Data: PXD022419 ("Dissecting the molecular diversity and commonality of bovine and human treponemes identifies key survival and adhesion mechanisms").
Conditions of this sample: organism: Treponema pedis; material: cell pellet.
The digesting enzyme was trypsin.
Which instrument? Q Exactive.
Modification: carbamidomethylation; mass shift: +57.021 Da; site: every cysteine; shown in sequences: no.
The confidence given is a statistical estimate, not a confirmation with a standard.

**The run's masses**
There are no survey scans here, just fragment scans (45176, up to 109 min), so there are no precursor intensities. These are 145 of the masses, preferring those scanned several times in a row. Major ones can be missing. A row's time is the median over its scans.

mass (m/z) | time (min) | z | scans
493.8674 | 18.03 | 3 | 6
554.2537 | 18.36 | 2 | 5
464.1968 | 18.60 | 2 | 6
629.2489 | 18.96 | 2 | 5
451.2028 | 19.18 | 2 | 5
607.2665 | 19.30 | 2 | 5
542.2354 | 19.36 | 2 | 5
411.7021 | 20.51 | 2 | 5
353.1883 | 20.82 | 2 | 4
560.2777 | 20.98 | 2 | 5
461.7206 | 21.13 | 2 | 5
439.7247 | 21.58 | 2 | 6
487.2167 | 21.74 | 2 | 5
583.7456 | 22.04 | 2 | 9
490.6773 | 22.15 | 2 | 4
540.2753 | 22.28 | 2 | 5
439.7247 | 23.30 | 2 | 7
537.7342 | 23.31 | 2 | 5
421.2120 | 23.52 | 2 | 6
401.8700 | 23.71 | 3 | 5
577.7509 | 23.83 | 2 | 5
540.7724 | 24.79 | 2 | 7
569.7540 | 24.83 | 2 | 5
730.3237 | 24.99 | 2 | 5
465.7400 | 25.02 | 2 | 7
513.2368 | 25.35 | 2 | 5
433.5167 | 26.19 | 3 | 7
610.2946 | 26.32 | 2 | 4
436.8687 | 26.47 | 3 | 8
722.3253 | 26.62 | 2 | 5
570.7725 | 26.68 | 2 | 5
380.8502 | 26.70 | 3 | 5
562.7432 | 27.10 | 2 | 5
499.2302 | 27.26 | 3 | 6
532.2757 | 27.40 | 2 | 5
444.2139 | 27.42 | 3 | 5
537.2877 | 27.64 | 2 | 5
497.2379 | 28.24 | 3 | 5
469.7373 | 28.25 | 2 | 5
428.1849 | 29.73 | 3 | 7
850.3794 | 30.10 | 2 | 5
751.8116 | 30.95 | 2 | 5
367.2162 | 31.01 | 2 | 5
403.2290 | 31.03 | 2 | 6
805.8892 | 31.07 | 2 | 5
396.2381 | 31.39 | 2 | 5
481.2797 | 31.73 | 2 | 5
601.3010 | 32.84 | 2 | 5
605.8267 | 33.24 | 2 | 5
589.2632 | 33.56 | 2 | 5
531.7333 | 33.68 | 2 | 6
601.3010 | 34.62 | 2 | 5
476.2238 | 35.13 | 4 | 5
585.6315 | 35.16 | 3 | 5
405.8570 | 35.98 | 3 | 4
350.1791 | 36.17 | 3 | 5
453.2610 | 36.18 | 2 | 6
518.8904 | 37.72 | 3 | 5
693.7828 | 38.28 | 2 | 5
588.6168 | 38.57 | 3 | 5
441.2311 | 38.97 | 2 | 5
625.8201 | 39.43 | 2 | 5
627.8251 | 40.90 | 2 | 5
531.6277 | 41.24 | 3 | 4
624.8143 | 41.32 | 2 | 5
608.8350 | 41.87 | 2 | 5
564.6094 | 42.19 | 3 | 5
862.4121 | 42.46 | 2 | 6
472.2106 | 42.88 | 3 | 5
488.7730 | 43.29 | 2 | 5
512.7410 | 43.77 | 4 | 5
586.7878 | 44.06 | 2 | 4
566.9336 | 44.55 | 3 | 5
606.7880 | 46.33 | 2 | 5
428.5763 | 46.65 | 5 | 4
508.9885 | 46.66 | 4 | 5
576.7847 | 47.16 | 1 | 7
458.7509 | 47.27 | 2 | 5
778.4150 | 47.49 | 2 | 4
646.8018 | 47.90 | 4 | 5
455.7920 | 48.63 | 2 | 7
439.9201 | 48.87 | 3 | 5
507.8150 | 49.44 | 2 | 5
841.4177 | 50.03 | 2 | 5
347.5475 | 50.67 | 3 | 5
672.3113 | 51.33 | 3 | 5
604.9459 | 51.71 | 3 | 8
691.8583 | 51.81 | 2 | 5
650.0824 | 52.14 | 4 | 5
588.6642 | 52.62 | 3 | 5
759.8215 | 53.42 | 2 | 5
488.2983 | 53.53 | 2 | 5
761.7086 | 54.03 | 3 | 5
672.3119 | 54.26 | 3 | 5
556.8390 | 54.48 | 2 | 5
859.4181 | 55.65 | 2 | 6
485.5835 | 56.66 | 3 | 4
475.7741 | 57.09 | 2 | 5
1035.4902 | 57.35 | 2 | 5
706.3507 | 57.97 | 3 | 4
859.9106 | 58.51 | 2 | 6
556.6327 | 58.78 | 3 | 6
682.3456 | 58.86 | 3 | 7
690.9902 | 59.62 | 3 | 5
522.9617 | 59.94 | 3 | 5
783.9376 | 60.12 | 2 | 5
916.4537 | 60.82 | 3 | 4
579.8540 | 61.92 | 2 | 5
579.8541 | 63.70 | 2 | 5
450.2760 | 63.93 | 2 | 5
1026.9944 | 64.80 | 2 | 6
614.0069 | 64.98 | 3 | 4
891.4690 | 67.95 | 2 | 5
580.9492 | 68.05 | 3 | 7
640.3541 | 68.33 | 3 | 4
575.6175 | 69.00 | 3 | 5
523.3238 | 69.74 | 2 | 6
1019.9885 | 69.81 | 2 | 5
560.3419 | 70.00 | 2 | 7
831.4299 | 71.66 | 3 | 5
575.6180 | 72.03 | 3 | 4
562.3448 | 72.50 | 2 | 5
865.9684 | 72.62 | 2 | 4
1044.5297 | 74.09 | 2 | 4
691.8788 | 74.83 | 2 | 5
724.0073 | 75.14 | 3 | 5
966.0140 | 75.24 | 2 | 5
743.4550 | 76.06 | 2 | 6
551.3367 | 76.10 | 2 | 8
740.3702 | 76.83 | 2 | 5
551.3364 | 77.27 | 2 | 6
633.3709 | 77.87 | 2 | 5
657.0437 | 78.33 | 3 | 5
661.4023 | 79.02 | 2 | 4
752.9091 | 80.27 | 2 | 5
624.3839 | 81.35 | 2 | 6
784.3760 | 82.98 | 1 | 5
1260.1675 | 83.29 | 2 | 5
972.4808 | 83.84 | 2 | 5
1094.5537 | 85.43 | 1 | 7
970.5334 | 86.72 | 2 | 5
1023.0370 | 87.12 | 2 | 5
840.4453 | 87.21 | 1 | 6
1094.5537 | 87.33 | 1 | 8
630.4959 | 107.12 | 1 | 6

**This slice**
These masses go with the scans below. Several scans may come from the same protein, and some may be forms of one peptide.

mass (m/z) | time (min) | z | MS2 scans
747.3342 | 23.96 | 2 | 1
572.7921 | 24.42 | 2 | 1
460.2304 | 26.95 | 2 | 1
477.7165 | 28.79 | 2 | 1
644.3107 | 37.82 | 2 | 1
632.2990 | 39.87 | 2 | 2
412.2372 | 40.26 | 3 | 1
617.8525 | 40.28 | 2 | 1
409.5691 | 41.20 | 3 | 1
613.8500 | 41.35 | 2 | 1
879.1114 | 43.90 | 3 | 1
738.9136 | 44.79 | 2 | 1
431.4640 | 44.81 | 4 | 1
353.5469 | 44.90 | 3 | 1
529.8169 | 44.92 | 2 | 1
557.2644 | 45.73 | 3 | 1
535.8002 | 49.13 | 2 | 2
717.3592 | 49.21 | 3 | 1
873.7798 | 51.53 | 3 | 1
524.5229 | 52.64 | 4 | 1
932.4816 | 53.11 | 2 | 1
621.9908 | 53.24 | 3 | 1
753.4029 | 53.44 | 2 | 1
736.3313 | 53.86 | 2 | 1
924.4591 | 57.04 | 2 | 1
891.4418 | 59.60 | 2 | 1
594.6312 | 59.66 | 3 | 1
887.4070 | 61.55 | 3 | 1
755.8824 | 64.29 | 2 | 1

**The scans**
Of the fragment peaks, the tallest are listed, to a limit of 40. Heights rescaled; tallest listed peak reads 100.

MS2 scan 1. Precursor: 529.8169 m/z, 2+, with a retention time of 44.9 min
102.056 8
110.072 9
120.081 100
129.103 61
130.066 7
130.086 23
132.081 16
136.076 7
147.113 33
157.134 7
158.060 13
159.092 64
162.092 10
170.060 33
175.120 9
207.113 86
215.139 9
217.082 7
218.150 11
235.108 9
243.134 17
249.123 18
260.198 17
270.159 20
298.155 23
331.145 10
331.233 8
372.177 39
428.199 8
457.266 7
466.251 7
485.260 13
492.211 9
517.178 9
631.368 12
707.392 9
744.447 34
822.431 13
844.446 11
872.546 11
Matched peaks: 147.113 = y1 | 260.198 = y2 | 631.368 = y5 | 744.447 = y6 | 872.546 = y7 | 129.103 = y1-H2O | 130.086 = y1-NH3 | 298.155 = b2-NH3 | 372.177 = internal IEE | 485.260 = internal IEEI | 102.056 = imm E | 159.092 = imm W
Possible identities:
- WKIEEIIK: 0.70
- WKIEELIK: 0.25

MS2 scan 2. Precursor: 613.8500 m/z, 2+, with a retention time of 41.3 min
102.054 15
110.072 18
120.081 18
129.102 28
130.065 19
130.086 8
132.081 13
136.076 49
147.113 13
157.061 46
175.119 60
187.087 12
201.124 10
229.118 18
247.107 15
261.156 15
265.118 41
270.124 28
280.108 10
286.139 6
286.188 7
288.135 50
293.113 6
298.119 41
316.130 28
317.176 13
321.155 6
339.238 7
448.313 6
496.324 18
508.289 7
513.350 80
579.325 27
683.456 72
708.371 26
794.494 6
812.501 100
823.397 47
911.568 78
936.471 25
Matched peaks: 175.119 = y1 | 513.350 = y4 | 683.456 = y6 | 812.501 = y7 | 911.568 = y8 | 316.130 = b2 | 286.188 = y2-NH3 | 496.324 = y4-NH3 | 794.494 = y7-H2O | 298.119 = b2-H2O | 102.054 = a1 | 288.135 = a2 | 201.124 = internal VE-CO | 229.118 = internal VE | 286.139 = internal VEG | 339.238 = internal PLK
Possible identities:
- EWVEGIPLKR: 0.99
Probable second peptide in the scan: EYIDEAGLYR, charge 2, m/z 614.80; its peaks: 293.113 = b2 | 508.289 = y4 | 579.325 = y5 | 708.371 = y6 | 823.397 = y7

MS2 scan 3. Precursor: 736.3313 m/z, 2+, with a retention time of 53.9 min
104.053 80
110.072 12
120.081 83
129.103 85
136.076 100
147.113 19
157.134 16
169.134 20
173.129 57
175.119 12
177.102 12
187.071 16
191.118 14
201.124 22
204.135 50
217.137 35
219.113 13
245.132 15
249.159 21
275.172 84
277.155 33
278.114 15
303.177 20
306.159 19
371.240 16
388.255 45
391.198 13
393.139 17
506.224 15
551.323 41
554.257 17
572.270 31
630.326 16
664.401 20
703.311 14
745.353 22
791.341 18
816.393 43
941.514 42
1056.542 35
Matched peaks: 175.119 = y1 | 306.159 = y2 | 177.102 = a2 | 104.053 = imm M | 120.081 = imm F
Possible identities:
- GFSFSADEPLDMR: 0.60
Probable second peptide in the scan: IMKGEADAMSLDGGYLYIAGK, charge 3, m/z 735.03; its peaks: 147.113 = y1 | 204.135 = y2 | 245.132 = b2 | 275.172 = y3 | 388.255 = y4 | 630.326 = b6 | 664.401 = y6 | 745.353 = b7 | 816.393 = b8 | 941.514 = y9 | 1056.542 = y10

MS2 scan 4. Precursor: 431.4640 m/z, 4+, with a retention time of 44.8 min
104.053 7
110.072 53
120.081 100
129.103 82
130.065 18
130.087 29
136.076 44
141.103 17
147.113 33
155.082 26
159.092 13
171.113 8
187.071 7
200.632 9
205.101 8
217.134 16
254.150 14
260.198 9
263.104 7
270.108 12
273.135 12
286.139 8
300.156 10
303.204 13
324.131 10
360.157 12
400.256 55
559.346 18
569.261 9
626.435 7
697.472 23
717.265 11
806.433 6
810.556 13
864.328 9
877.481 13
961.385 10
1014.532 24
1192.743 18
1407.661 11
Matched peaks: 147.113 = y1 | 303.204 = y3 | 400.256 = y4 | 200.632 = y4 2+ | 806.433 = y7 | 877.481 = y8 | 1014.532 = y9 | 1407.661 = y12 | 129.103 = y1-H2O | 130.087 = y1-NH3 | 141.103 = a2 | 155.082 = internal PG | 187.071 = internal AD | 254.150 = internal PGV | 263.104 = internal FD | 324.131 = internal HAD | 360.157 = internal PFD | 104.053 = imm M | 110.072 = imm H | 120.081 = imm F | 136.076 = imm Y
Possible identities:
- APFDMFHADYKPGVK: 0.99
Probable second peptide in the scan: TPGDIIAIRPLK, charge 3, m/z 431.94; its peaks: 260.198 = y2 | 626.435 = y5 | 697.472 = y6 | 810.556 = y7 | 1192.743 = y11

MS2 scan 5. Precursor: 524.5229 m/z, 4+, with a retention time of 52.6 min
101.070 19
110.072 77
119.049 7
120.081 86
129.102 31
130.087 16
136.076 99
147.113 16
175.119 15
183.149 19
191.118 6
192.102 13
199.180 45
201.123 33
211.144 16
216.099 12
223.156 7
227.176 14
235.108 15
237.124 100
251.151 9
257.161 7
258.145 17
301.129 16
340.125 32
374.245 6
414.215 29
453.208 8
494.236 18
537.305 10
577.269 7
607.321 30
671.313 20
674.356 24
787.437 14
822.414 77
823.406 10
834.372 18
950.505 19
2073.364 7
Matched peaks: 147.113 = y1 | 374.245 = y3 | 537.305 = y4 | 674.356 = y5 | 787.437 = y6 | 950.505 = y7 | 129.102 = y1-H2O | 130.087 = y1-NH3 | 257.161 = y2-H2O | 258.145 = y2-NH3 | 237.124 = a2 | 183.149 = internal PI-CO | 211.144 = internal PI | 223.156 = internal HI-CO | 251.151 = internal HI | 301.129 = internal HY | 340.125 = internal SDH | 414.215 = internal YLH | 453.208 = internal SDHI | 101.070 = imm Q | 110.072 = imm H | 120.081 = imm F | 136.076 = imm Y
Possible identities:
- TYSDHIAFPIYLHYVQK: 0.90

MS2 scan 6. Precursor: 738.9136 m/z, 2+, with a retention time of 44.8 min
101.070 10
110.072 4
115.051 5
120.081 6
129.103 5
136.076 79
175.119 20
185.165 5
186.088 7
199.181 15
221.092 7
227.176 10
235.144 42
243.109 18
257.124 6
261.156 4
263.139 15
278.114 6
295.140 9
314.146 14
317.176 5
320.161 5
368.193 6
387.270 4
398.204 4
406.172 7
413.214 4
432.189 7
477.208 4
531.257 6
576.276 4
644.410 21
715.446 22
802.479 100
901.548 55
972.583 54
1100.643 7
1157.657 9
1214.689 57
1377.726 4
Matched peaks: 175.119 = y1 | 387.270 = y3 | 644.410 = y6 | 715.446 = y7 | 802.479 = y8 | 901.548 = y9 | 972.583 = y10 | 1100.643 = y11 | 1157.657 = y12 | 1214.689 = y13 | 263.139 = b2 | 320.161 = b3 | 576.276 = b6 | 235.144 = a2 | 115.051 = internal GG | 186.088 = internal GQ | 199.181 = internal IL-CO | 221.092 = internal YG | 227.176 = internal IL | 243.109 = internal GGQ | 257.124 = internal GQA | 278.114 = internal YGG | 314.146 = internal GGQA | 406.172 = internal YGGQ | 101.070 = imm Q | 136.076 = imm Y
Possible identities:
- VYGGQAVSAGSILVR: 0.99

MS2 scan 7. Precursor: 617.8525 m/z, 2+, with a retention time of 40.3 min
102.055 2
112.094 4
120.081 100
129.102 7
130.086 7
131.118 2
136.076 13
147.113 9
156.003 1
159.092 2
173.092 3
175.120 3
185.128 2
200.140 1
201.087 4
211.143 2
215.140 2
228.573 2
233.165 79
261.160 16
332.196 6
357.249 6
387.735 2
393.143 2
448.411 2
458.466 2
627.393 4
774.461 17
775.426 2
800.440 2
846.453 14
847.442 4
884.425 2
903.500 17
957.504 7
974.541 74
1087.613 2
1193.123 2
Matched peaks: 147.113 = y1 | 357.249 = y3 | 627.393 = y5 | 774.461 = y6 | 387.735 = y6 2+ | 903.500 = y7 | 974.541 = y8 | 261.160 = b2 | 332.196 = b3 | 129.102 = y1-H2O | 130.086 = y1-NH3 | 233.165 = a2 | 173.092 = internal AE-CO | 185.128 = internal IA | 201.087 = internal AE | 211.143 = internal PL | 102.055 = imm E | 120.081 = imm F
Possible identities:
- FIAEFNRPLK: 0.99

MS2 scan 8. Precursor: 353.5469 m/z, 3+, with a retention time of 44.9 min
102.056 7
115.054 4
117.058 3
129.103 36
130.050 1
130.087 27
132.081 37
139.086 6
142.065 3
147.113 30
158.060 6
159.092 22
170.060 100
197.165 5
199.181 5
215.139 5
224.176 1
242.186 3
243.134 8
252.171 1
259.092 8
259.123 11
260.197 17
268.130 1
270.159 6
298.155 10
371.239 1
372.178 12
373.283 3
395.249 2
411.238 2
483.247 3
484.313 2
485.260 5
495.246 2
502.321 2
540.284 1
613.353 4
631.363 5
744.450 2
Matched peaks: 147.113 = y1 | 260.197 = y2 | 373.283 = y3 | 502.321 = y4 | 631.363 = y5 | 744.450 = y6 | 129.103 = y1-H2O | 130.087 = y1-NH3 | 242.186 = y2-H2O | 484.313 = y4-H2O | 613.353 = y5-H2O | 298.155 = b2-NH3 | 411.238 = b3-NH3 | 540.284 = b4-NH3 | 372.178 = internal IEE | 485.260 = internal IEEI | 102.056 = imm E | 159.092 = imm W
Possible identities:
- WKIEEIIK: 0.70
- WKIEELIK: 0.25

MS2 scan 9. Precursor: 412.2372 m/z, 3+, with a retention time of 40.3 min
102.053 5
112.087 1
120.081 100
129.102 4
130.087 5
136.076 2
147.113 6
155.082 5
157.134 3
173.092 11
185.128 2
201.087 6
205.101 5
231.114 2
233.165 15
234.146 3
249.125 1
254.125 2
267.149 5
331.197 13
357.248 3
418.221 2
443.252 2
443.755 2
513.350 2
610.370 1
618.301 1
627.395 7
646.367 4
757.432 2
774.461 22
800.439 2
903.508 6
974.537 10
The same neutral mass as scan 7, in a different charge state and at about the same time. Recurring here: scan 7's y1, y3, y5, y6, y7 and y8.
Matched peaks: 147.113 = y1 | 357.248 = y3 | 513.350 = y4 | 627.395 = y5 | 774.461 = y6 | 903.508 = y7 | 974.537 = y8 | 129.102 = y1-H2O | 130.087 = y1-NH3 | 610.370 = y5-NH3 | 757.432 = y6-NH3 | 443.252 = y7-H2O 2+ | 233.165 = a2 | 157.134 = internal IA-CO | 173.092 = internal AE-CO | 185.128 = internal IA | 201.087 = internal AE | 418.221 = internal FNR | 112.087 = imm R-NH3 | 120.081 = imm F
Possible identities:
- FIAEFNRPLK: 0.99

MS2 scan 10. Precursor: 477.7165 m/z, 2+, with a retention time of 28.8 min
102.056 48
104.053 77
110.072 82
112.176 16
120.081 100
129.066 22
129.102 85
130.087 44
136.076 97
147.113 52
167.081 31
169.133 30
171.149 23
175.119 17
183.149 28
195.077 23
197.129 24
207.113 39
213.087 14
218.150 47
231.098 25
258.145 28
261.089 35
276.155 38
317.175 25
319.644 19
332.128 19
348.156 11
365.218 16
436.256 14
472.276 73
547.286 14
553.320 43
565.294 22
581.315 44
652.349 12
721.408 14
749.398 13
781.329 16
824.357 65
Matched peaks: 147.113 = y1 | 218.150 = y2 | 365.218 = y3 | 436.256 = y4 | 565.294 = y5 | 129.102 = y1-H2O | 130.087 = y1-NH3 | 547.286 = y5-H2O | 102.056 = a1 | 231.098 = a2 | 332.128 = internal MEA | 348.156 = internal EAF | 104.053 = imm M | 120.081 = imm F
Possible identities:
- EEMEAFAK: 0.90

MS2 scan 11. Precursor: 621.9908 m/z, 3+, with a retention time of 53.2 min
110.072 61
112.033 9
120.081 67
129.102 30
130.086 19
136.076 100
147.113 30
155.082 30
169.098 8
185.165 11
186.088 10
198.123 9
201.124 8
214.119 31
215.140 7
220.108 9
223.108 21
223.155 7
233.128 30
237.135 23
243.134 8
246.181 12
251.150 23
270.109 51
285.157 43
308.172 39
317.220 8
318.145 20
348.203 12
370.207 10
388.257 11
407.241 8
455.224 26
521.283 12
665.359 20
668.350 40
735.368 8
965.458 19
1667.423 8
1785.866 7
Matched peaks: 147.113 = y1 | 246.181 = y2 | 317.220 = y3 | 388.257 = y4 | 735.368 = y7 | 965.458 = y9 | 214.119 = b2 | 285.157 = b3 | 129.102 = y1-H2O | 130.086 = y1-NH3 | 318.145 = internal PGY | 370.207 = internal NAIA | 136.076 = imm Y
Possible identities:
- VNAIAPGYIETDMTAAVK: 0.90

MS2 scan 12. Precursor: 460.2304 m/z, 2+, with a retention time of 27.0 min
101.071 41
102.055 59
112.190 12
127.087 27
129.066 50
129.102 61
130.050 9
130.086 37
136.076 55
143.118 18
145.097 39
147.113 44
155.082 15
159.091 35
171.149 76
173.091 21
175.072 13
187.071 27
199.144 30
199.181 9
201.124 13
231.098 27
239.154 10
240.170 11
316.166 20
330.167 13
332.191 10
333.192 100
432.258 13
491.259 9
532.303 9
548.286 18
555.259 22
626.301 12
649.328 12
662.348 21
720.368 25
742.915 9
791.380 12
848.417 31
Matched peaks: 147.113 = y1 | 333.192 = y2 | 432.258 = y3 | 662.348 = y5 | 791.380 = y6 | 848.417 = y7 | 129.066 = b2 | 129.102 = y1-H2O | 130.086 = y1-NH3 | 316.166 = y2-NH3 | 101.071 = a2 | 330.167 = internal TEV | 102.055 = imm E | 159.091 = imm W
Possible identities:
- AGETEVWK: 0.99

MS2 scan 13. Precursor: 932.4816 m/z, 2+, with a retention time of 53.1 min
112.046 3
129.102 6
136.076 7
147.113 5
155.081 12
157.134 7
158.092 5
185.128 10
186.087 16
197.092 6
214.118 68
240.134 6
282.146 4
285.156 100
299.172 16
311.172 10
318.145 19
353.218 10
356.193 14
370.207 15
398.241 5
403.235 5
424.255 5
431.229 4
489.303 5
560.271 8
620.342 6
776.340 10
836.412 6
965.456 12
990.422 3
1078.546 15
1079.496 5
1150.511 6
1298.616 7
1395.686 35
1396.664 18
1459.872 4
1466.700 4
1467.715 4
Same neutral mass as scan 11, in a different charge state and at about the same time. Shared peaks include scan 11's b2, b3, y1 and y9.
Matched peaks: 147.113 = y1 | 489.303 = y5 | 620.342 = y6 | 836.412 = y8 | 965.456 = y9 | 1078.546 = y10 | 1298.616 = y12 | 1395.686 = y13 | 1466.700 = y14 | 214.118 = b2 | 285.156 = b3 | 398.241 = b4 | 129.102 = y1-H2O | 197.092 = b2-NH3 | 155.081 = internal PG | 157.134 = internal AI-CO | 158.092 = internal NA-CO | 185.128 = internal AI | 186.087 = internal NA | 299.172 = internal NAI | 318.145 = internal PGY | 353.218 = internal AIAP | 370.207 = internal NAIA | 431.229 = internal PGYI | 560.271 = internal PGYIE | 136.076 = imm Y | 1467.715 = y14 isotope
Possible identities:
- VNAIAPGYIETDMTAAVK: 0.99

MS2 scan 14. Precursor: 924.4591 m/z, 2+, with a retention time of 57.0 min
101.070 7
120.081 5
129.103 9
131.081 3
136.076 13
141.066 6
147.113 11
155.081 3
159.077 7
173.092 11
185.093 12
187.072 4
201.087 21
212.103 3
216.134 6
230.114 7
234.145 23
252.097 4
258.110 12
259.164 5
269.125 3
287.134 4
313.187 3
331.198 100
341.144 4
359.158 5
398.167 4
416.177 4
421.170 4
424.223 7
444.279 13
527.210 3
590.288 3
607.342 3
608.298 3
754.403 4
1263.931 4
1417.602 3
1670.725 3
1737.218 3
Matched peaks: 147.113 = y1 | 234.145 = y2 | 331.198 = y3 | 444.279 = y4 | 607.342 = y5 | 754.403 = y6 | 201.087 = b2 | 258.110 = b3 | 359.158 = b4 | 129.103 = y1-H2O | 216.134 = y2-H2O | 313.187 = y3-H2O | 341.144 = b4-H2O | 173.092 = a2 | 230.114 = a3 | 131.081 = internal GT-CO | 141.066 = internal GT-H2O | 159.077 = internal GT | 185.093 = internal PS | 187.072 = internal EG | 269.125 = internal GTQ-H2O | 287.134 = internal GTQ | 416.177 = internal EGTQ | 421.170 = internal QEY | 424.223 = internal LFY | 101.070 = imm Q | 120.081 = imm F | 136.076 = imm Y
Possible identities:
- AEGTQEYTTLFYIPSK: 0.99

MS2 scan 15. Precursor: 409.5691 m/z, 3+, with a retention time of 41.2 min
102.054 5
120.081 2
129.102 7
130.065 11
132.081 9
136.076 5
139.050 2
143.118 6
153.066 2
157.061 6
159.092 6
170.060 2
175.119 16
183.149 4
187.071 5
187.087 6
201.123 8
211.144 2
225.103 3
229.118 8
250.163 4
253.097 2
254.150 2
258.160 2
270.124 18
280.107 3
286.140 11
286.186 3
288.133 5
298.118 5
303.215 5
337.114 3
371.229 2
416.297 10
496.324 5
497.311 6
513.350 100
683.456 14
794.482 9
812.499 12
Same neutral mass as scan 2, at another charge and at about the same time. Shared peaks include that scan's y1, y4, y6 and y7.
Matched peaks: 175.119 = y1 | 303.215 = y2 | 416.297 = y3 | 513.350 = y4 | 683.456 = y6 | 812.499 = y7 | 286.186 = y2-NH3 | 496.324 = y4-NH3 | 794.482 = y7-H2O | 298.118 = b2-H2O | 102.054 = a1 | 288.133 = a2 | 183.149 = internal IP-CO | 187.071 = internal EG | 201.123 = internal VE-CO | 211.144 = internal IP | 229.118 = internal VE | 286.140 = internal VEG | 159.092 = imm W
Possible identities:
- EWVEGIPLKR: 0.99

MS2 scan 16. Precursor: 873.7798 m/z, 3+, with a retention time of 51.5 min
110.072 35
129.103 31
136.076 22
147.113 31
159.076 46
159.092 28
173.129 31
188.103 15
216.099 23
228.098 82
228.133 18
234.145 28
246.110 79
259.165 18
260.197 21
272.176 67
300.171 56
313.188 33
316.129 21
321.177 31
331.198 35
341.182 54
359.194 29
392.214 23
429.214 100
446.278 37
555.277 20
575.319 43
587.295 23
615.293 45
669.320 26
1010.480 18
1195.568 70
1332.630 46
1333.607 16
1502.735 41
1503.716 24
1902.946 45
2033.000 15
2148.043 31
Matched peaks: 147.113 = y1 | 234.145 = y2 | 321.177 = y3 | 392.214 = y4 | 555.277 = y5 | 669.320 = y6 | 1010.480 = y10 | 1195.568 = y12 | 1332.630 = y13 | 1502.735 = y15 | 2148.043 = y21 | 159.076 = b2 | 246.110 = b3 | 359.194 = b4 | 129.103 = y1-H2O | 228.098 = b3-H2O | 341.182 = b4-H2O | 331.198 = a4 | 228.133 = internal IN | 110.072 = imm H | 136.076 = imm Y
Possible identities:
- TGSIINMTSIVGLHGQGGQVNYASSK: 0.99

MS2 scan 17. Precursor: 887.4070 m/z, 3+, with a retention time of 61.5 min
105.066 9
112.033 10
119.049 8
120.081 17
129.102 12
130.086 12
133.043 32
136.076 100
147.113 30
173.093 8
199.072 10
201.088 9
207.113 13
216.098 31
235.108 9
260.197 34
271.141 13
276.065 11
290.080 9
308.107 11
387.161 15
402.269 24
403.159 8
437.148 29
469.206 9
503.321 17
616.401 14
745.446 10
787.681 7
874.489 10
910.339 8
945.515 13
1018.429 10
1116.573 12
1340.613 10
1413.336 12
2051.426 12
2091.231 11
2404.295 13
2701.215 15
Matched peaks: 147.113 = y1 | 260.197 = y2 | 402.269 = y4 | 503.321 = y5 | 616.401 = y6 | 745.446 = y7 | 874.489 = y8 | 945.515 = y9 | 1116.573 = y11 | 216.098 = b2 | 387.161 = b4 | 129.102 = y1-H2O | 130.086 = y1-NH3 | 199.072 = b2-NH3 | 469.206 = b5-NH3 | 1018.429 = b9-NH3 | 173.093 = internal TA | 201.088 = internal AE | 207.113 = internal YA-CO | 235.108 = internal YA | 271.141 = internal NGV | 276.065 = internal DC | 290.080 = internal CE | 308.107 = internal FC | 437.148 = internal FCE | 120.081 = imm F | 133.043 = imm C(cam) | 136.076 = imm Y
Possible identities:
- SQNGVFCEIYADCGNAEELTAAIK: 0.90

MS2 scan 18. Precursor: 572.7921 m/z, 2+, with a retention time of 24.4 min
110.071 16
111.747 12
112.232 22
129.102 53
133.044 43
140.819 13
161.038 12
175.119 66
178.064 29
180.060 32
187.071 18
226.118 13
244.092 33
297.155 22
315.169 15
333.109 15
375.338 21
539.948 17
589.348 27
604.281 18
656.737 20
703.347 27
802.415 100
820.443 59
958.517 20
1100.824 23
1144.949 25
Matched peaks: 175.119 = y1 | 604.281 = y4 | 703.347 = y5 | 802.415 = y6 | 958.517 = y8 | 187.071 = b2 | 244.092 = b3 | 110.071 = imm H
Possible identities:
- ADGVVVYHER: 0.99

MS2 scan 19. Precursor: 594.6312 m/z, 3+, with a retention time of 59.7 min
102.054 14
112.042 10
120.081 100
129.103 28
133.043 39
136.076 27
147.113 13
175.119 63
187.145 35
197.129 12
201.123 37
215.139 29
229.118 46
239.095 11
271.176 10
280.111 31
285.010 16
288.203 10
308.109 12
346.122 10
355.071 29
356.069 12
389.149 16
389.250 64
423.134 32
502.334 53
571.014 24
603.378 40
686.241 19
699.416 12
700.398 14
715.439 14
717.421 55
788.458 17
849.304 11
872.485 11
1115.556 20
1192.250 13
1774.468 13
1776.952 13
Matched peaks: 175.119 = y1 | 288.203 = y2 | 389.250 = y3 | 502.334 = y4 | 603.378 = y5 | 717.421 = y6 | 788.458 = y7 | 229.118 = b2 | 271.176 = y2-NH3 | 699.416 = y6-H2O | 700.398 = y6-NH3 | 872.485 = y8-NH3 | 1115.556 = y10-H2O | 201.123 = a2 | 187.145 = internal TL-CO | 197.129 = internal TL-H2O | 215.139 = internal TL | 280.111 = internal CF-CO | 308.109 = internal CF | 346.122 = internal DET | 389.149 = internal DIC | 423.134 = internal CFD | 102.054 = imm E | 120.081 = imm F | 133.043 = imm C(cam)
Possible identities:
- IDICFDETANTLTIR: 0.99

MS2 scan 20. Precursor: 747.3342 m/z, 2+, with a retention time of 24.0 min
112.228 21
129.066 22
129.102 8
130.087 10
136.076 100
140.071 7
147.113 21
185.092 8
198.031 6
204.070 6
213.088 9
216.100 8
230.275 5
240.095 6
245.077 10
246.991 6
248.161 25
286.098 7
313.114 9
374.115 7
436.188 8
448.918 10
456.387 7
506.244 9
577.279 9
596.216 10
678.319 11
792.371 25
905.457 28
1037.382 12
Matched peaks: 147.113 = y1 | 248.161 = y2 | 506.244 = y4 | 577.279 = y5 | 678.319 = y6 | 792.371 = y7 | 905.457 = y8 | 129.066 = b2 | 216.100 = b3 | 129.102 = y1-H2O | 130.087 = y1-NH3 | 313.114 = b4-H2O | 245.077 = internal DE
Possible identities:
- AGSDEELNTAEETK: 0.99

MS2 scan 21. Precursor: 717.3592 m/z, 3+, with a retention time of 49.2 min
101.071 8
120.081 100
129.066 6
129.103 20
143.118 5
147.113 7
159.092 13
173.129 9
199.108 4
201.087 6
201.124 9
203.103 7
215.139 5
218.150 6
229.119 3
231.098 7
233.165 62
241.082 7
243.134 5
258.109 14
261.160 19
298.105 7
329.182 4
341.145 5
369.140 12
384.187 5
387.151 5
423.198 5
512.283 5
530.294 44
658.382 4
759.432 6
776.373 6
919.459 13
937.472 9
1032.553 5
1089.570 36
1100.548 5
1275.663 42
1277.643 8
Matched peaks: 147.113 = y1 | 218.150 = y2 | 530.294 = y5 | 658.382 = y6 | 759.432 = y7 | 919.459 = y8 | 1032.553 = y9 | 1089.570 = y10 | 1275.663 = y11 | 261.160 = b2 | 129.103 = y1-H2O | 201.124 = y2-NH3 | 329.182 = y3-NH3 | 512.283 = y5-H2O | 233.165 = a2 | 129.066 = internal GA | 201.087 = internal AE | 215.139 = internal LE-CO | 229.119 = internal EV | 243.134 = internal LE | 258.109 = internal EGA | 384.187 = internal PSQA | 387.151 = internal EEGA | 101.071 = imm Q | 120.081 = imm F | 159.092 = imm W
Possible identities:
- FLEEGAEVWGLCTKPSQAK: 0.99

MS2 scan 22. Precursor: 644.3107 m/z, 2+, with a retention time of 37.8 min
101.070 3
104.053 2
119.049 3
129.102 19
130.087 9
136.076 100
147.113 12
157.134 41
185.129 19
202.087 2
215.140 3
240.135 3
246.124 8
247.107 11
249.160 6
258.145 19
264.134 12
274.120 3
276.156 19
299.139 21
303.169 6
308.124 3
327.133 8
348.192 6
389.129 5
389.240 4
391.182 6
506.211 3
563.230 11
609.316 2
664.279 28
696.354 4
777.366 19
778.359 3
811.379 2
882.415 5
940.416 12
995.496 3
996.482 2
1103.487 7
Matched peaks: 147.113 = y1 | 276.156 = y2 | 391.182 = y3 | 506.211 = y4 | 563.230 = y5 | 664.279 = y6 | 777.366 = y7 | 1103.487 = y9 | 185.129 = b2 | 348.192 = b3 | 129.102 = y1-H2O | 130.087 = y1-NH3 | 258.145 = y2-H2O | 157.134 = a2 | 215.140 = internal IT | 299.139 = internal YY-CO | 327.133 = internal YY | 389.129 = internal TGDD | 136.076 = imm Y
Possible identities:
- AIYYITGDDEK: 0.99

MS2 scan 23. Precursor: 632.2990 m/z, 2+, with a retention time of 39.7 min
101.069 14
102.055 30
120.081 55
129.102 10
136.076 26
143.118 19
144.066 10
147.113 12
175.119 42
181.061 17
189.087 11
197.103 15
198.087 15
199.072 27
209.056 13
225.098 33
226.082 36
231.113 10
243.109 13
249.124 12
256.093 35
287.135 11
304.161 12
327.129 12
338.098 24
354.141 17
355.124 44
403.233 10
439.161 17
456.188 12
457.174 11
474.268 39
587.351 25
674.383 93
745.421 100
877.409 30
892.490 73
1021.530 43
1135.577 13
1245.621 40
Matched peaks: 147.113 = y1 | 877.409 = y8 | 129.102 = y1-H2O | 199.072 = b2-H2O | 256.093 = b3-H2O | 189.087 = a2 | 102.055 = imm E
Possible identities:
- DTGIGMNAEDLK: 0.60
Probable second peptide in the scan: QNEFASIAVER, charge 2, m/z 632.32; its peaks: 175.119 = y1 | 243.109 = b2 | 304.161 = y2 | 403.233 = y3 | 474.268 = y4 | 587.351 = y5 | 674.383 = y6 | 745.421 = y7 | 892.490 = y8 | 1021.530 = y9 | 1135.577 = y10

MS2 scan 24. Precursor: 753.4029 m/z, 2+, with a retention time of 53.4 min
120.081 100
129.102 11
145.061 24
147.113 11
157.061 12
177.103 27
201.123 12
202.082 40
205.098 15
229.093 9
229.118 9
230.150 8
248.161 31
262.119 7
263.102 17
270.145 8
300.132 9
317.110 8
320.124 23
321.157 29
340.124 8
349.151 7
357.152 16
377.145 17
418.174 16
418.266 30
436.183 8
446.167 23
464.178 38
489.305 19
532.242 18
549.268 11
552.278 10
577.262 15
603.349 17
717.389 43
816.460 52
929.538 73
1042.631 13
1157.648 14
Matched peaks: 147.113 = y1 | 248.161 = y2 | 418.266 = y4 | 489.305 = y5 | 603.349 = y6 | 717.389 = y7 | 816.460 = y8 | 929.538 = y9 | 1042.631 = y10 | 1157.648 = y11 | 145.061 = b2 | 202.082 = b3 | 349.151 = b4 | 464.178 = b5 | 577.262 = b6 | 129.102 = y1-H2O | 230.150 = y2-H2O | 446.167 = b5-H2O | 321.157 = a4 | 436.183 = a5 | 549.268 = a6 | 177.103 = internal GF-CO | 201.123 = internal DI-CO | 205.098 = internal GF | 229.093 = internal NN | 229.118 = internal DI | 262.119 = internal GGF | 263.102 = internal FD | 300.132 = internal NNA | 320.124 = internal GFD | 357.152 = internal NNAG | 377.145 = internal GGFD | 120.081 = imm F
Possible identities:
- SGGFDILVNNAGITK: 0.99

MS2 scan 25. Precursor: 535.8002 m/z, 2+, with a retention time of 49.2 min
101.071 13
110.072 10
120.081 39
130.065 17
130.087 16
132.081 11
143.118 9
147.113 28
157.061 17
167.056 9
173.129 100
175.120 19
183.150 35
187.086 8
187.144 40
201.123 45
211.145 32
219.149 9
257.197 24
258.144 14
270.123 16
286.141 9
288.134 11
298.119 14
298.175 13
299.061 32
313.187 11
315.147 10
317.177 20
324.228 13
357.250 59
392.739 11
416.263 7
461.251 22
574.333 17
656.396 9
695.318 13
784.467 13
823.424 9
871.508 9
Against scan 15, the neutral mass is about 156.10 Da lighter. Moved by the same mass: that scan's y2 to 147.113 (y1 here), y4 to 357.250 (y3 here), y7 to 656.396 (y6 here).
Matched peaks: 147.113 = y1 | 357.250 = y3 | 656.396 = y6 | 130.087 = y1-NH3 | 298.119 = b2-H2O | 288.134 = a2
Possible identities:
- EWVEGIPLK: 0.90

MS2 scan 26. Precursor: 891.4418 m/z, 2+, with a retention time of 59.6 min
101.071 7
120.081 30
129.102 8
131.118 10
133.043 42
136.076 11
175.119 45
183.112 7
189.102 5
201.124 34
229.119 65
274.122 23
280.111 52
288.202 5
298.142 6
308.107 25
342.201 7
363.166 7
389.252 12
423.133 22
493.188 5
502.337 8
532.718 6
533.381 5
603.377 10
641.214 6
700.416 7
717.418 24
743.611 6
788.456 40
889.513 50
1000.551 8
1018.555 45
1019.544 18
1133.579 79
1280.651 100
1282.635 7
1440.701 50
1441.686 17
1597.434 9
Same neutral mass as scan 19, at another charge and at about the same time. Recurring here: scan 19's b2, y1, y2, y3, y4, y5, y6 and y7.
Matched peaks: 175.119 = y1 | 288.202 = y2 | 389.252 = y3 | 502.337 = y4 | 603.377 = y5 | 717.418 = y6 | 788.456 = y7 | 889.513 = y8 | 1018.555 = y9 | 1133.579 = y10 | 1280.651 = y11 | 1440.701 = y12 | 229.119 = b2 | 342.201 = b3 | 1000.551 = y9-H2O | 201.124 = a2 | 274.122 = internal IC | 280.111 = internal CF-CO | 308.107 = internal CF | 423.133 = internal CFD | 120.081 = imm F | 133.043 = imm C(cam)
Possible identities:
- IDICFDETANTLTIR: 0.99

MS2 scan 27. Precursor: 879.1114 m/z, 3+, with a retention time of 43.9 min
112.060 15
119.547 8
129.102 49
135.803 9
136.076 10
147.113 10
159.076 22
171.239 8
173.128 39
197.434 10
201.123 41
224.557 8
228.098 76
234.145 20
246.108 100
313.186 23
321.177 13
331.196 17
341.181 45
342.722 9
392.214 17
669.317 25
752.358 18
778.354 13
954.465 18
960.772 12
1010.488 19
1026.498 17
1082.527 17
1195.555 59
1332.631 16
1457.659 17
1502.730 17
Against scan 16, this peptide measures about 15.99 Da heavier. Shared peaks include scan 16's y1, y2, y3, y4, y6, y10, y13 and y15.
Matched peaks: 147.113 = y1 | 234.145 = y2 | 321.177 = y3 | 392.214 = y4 | 669.317 = y6 | 1010.488 = y10 | 1332.631 = y13 | 1502.730 = y15 | 1082.527 = y21 2+ | 159.076 = b2 | 246.108 = b3 | 129.102 = y1-H2O | 228.098 = b3-H2O | 341.181 = b4-H2O | 173.128 = internal SI-CO | 201.123 = internal SI | 136.076 = imm Y
Possible identities:
- TGSIINM[Oxidation]TSIVGLHGQGGQVNYASSK: 0.90

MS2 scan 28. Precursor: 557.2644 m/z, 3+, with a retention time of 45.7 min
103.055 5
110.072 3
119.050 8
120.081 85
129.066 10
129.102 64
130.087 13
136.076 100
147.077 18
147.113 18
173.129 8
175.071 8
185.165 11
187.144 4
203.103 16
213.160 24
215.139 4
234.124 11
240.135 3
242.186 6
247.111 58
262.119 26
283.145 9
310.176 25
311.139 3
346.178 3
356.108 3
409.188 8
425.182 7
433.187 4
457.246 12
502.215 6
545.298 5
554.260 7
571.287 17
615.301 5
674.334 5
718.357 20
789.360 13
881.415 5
Matched peaks: 147.113 = y1 | 310.176 = y2 | 457.246 = y3 | 571.287 = y4 | 718.357 = y5 | 881.415 = y6 | 175.071 = b2 | 545.298 = b5 | 674.334 = b6 | 789.360 = b7 | 129.102 = y1-H2O | 130.087 = y1-NH3 | 554.260 = y4-NH3 | 147.077 = a2 | 234.124 = internal FN-CO | 242.186 = internal LK | 262.119 = internal FN | 283.145 = internal YF-CO | 311.139 = internal YF | 409.188 = internal FNF | 425.182 = internal YFN | 502.215 = internal KEED | 120.081 = imm F | 136.076 = imm Y
Possible identities:
- SSLKEEDYFNFYK: 0.99

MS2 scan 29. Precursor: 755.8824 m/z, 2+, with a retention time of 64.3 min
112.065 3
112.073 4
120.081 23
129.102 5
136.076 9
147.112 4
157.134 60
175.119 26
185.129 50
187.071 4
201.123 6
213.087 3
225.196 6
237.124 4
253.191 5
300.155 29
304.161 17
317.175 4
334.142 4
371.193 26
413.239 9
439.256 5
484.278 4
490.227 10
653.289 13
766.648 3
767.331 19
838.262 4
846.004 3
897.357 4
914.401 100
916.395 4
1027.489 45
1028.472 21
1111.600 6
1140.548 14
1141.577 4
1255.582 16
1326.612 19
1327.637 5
Matched peaks: 175.119 = y1 | 304.161 = y2 | 490.227 = y4 | 653.289 = y5 | 767.331 = y6 | 914.401 = y7 | 1027.489 = y8 | 185.129 = b2 | 371.193 = b4 | 484.278 = b5 | 157.134 = a2 | 187.071 = internal AD | 300.155 = internal LAD | 413.239 = internal LADL | 120.081 = imm F | 136.076 = imm Y
Possible identities:
- ALADLIFNYGEER: 0.99

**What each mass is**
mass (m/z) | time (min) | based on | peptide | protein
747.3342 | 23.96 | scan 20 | AGSDEELNTAEETK | htpG
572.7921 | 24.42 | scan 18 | ADGVVVYHER | rpmA
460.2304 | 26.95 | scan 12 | AGETEVWK | htpG
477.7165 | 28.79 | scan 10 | EEMEAFAK | 3-oxoacyl-[acyl-carrier-protein] reductase (S6A8V8)
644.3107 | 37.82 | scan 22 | AIYYITGDDEK | htpG
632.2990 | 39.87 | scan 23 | DTGIGMNAEDLK (uncertain) | htpG, if the peptide is right
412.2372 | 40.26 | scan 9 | FIAEFNRPLK | htpG
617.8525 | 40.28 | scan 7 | FIAEFNRPLK | htpG
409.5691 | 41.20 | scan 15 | EWVEGIPLKR | 3-oxoacyl-[acyl-carrier-protein] reductase (S6A8V8)
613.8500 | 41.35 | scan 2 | EWVEGIPLKR | 3-oxoacyl-[acyl-carrier-protein] reductase (S6A8V8)
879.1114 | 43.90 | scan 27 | TGSIINM[Oxidation]TSIVGLHGQGGQVNYASSK | 3-oxoacyl-[acyl-carrier-protein] reductase (S6A8V8)
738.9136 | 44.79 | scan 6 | VYGGQAVSAGSILVR | rpmA
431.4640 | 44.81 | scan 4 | APFDMFHADYKPGVK | htpG
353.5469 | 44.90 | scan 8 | WKIEEIIK (I or L uncertain) | htpG
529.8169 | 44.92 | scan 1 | WKIEEIIK (I or L uncertain) | htpG
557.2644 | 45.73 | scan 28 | SSLKEEDYFNFYK | htpG
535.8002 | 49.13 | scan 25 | EWVEGIPLK | 3-oxoacyl-[acyl-carrier-protein] reductase (S6A8V8)
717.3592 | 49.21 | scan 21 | FLEEGAEVWGLCTKPSQAK | 3-oxoacyl-[acyl-carrier-protein] reductase (S6A8V8)
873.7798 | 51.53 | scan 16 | TGSIINMTSIVGLHGQGGQVNYASSK | 3-oxoacyl-[acyl-carrier-protein] reductase (S6A8V8)
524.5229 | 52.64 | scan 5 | TYSDHIAFPIYLHYVQK | htpG
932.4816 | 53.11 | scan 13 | VNAIAPGYIETDMTAAVK | 3-oxoacyl-[acyl-carrier-protein] reductase (S6A8V8)
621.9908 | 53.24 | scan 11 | VNAIAPGYIETDMTAAVK | 3-oxoacyl-[acyl-carrier-protein] reductase (S6A8V8)
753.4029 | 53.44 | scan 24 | SGGFDILVNNAGITK | 3-oxoacyl-[acyl-carrier-protein] reductase (S6A8V8)
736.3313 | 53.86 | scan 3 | GFSFSADEPLDMR (uncertain) | mraW, if the peptide is right
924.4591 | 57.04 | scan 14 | AEGTQEYTTLFYIPSK | htpG
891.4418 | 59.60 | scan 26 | IDICFDETANTLTIR | htpG
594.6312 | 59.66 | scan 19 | IDICFDETANTLTIR | htpG
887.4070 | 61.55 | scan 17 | SQNGVFCEIYADCGNAEELTAAIK | 3-oxoacyl-[acyl-carrier-protein] reductase (S6A8V8)
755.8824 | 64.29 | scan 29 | ALADLIFNYGEER | mraW

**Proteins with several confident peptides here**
- Scans 1, 4, 5, 7, 8, 9, 12, 14, 19, 20, 22, 26 and 28: 10 peptides of Chaperone protein HtpG (htpG, S6A2X0, Treponema pedis). These scans cover residues 53-67, 132-139, 188-212, 242-254, 271-301, 377-386, 433-443 and 490-503 of its 632 residues. Scan 23 may belong here too.
- Scans 2, 10, 11, 13, 15, 16, 17, 21, 24, 25 and 27: 8 peptides of 3-oxoacyl-[acyl-carrier-protein] reductase (TPE_2030, S6A8V8, Treponema pedis). These scans cover residues 25-75, 81-95, 134-159, 180-197 and 203-212 of its 247 residues.
- Scans 6 and 18: 2 peptides of Large ribosomal subunit protein bL27 (rpmA, S5ZY44, Treponema pedis). These scans cover residues 25-39 and 63-72 of its 83 residues.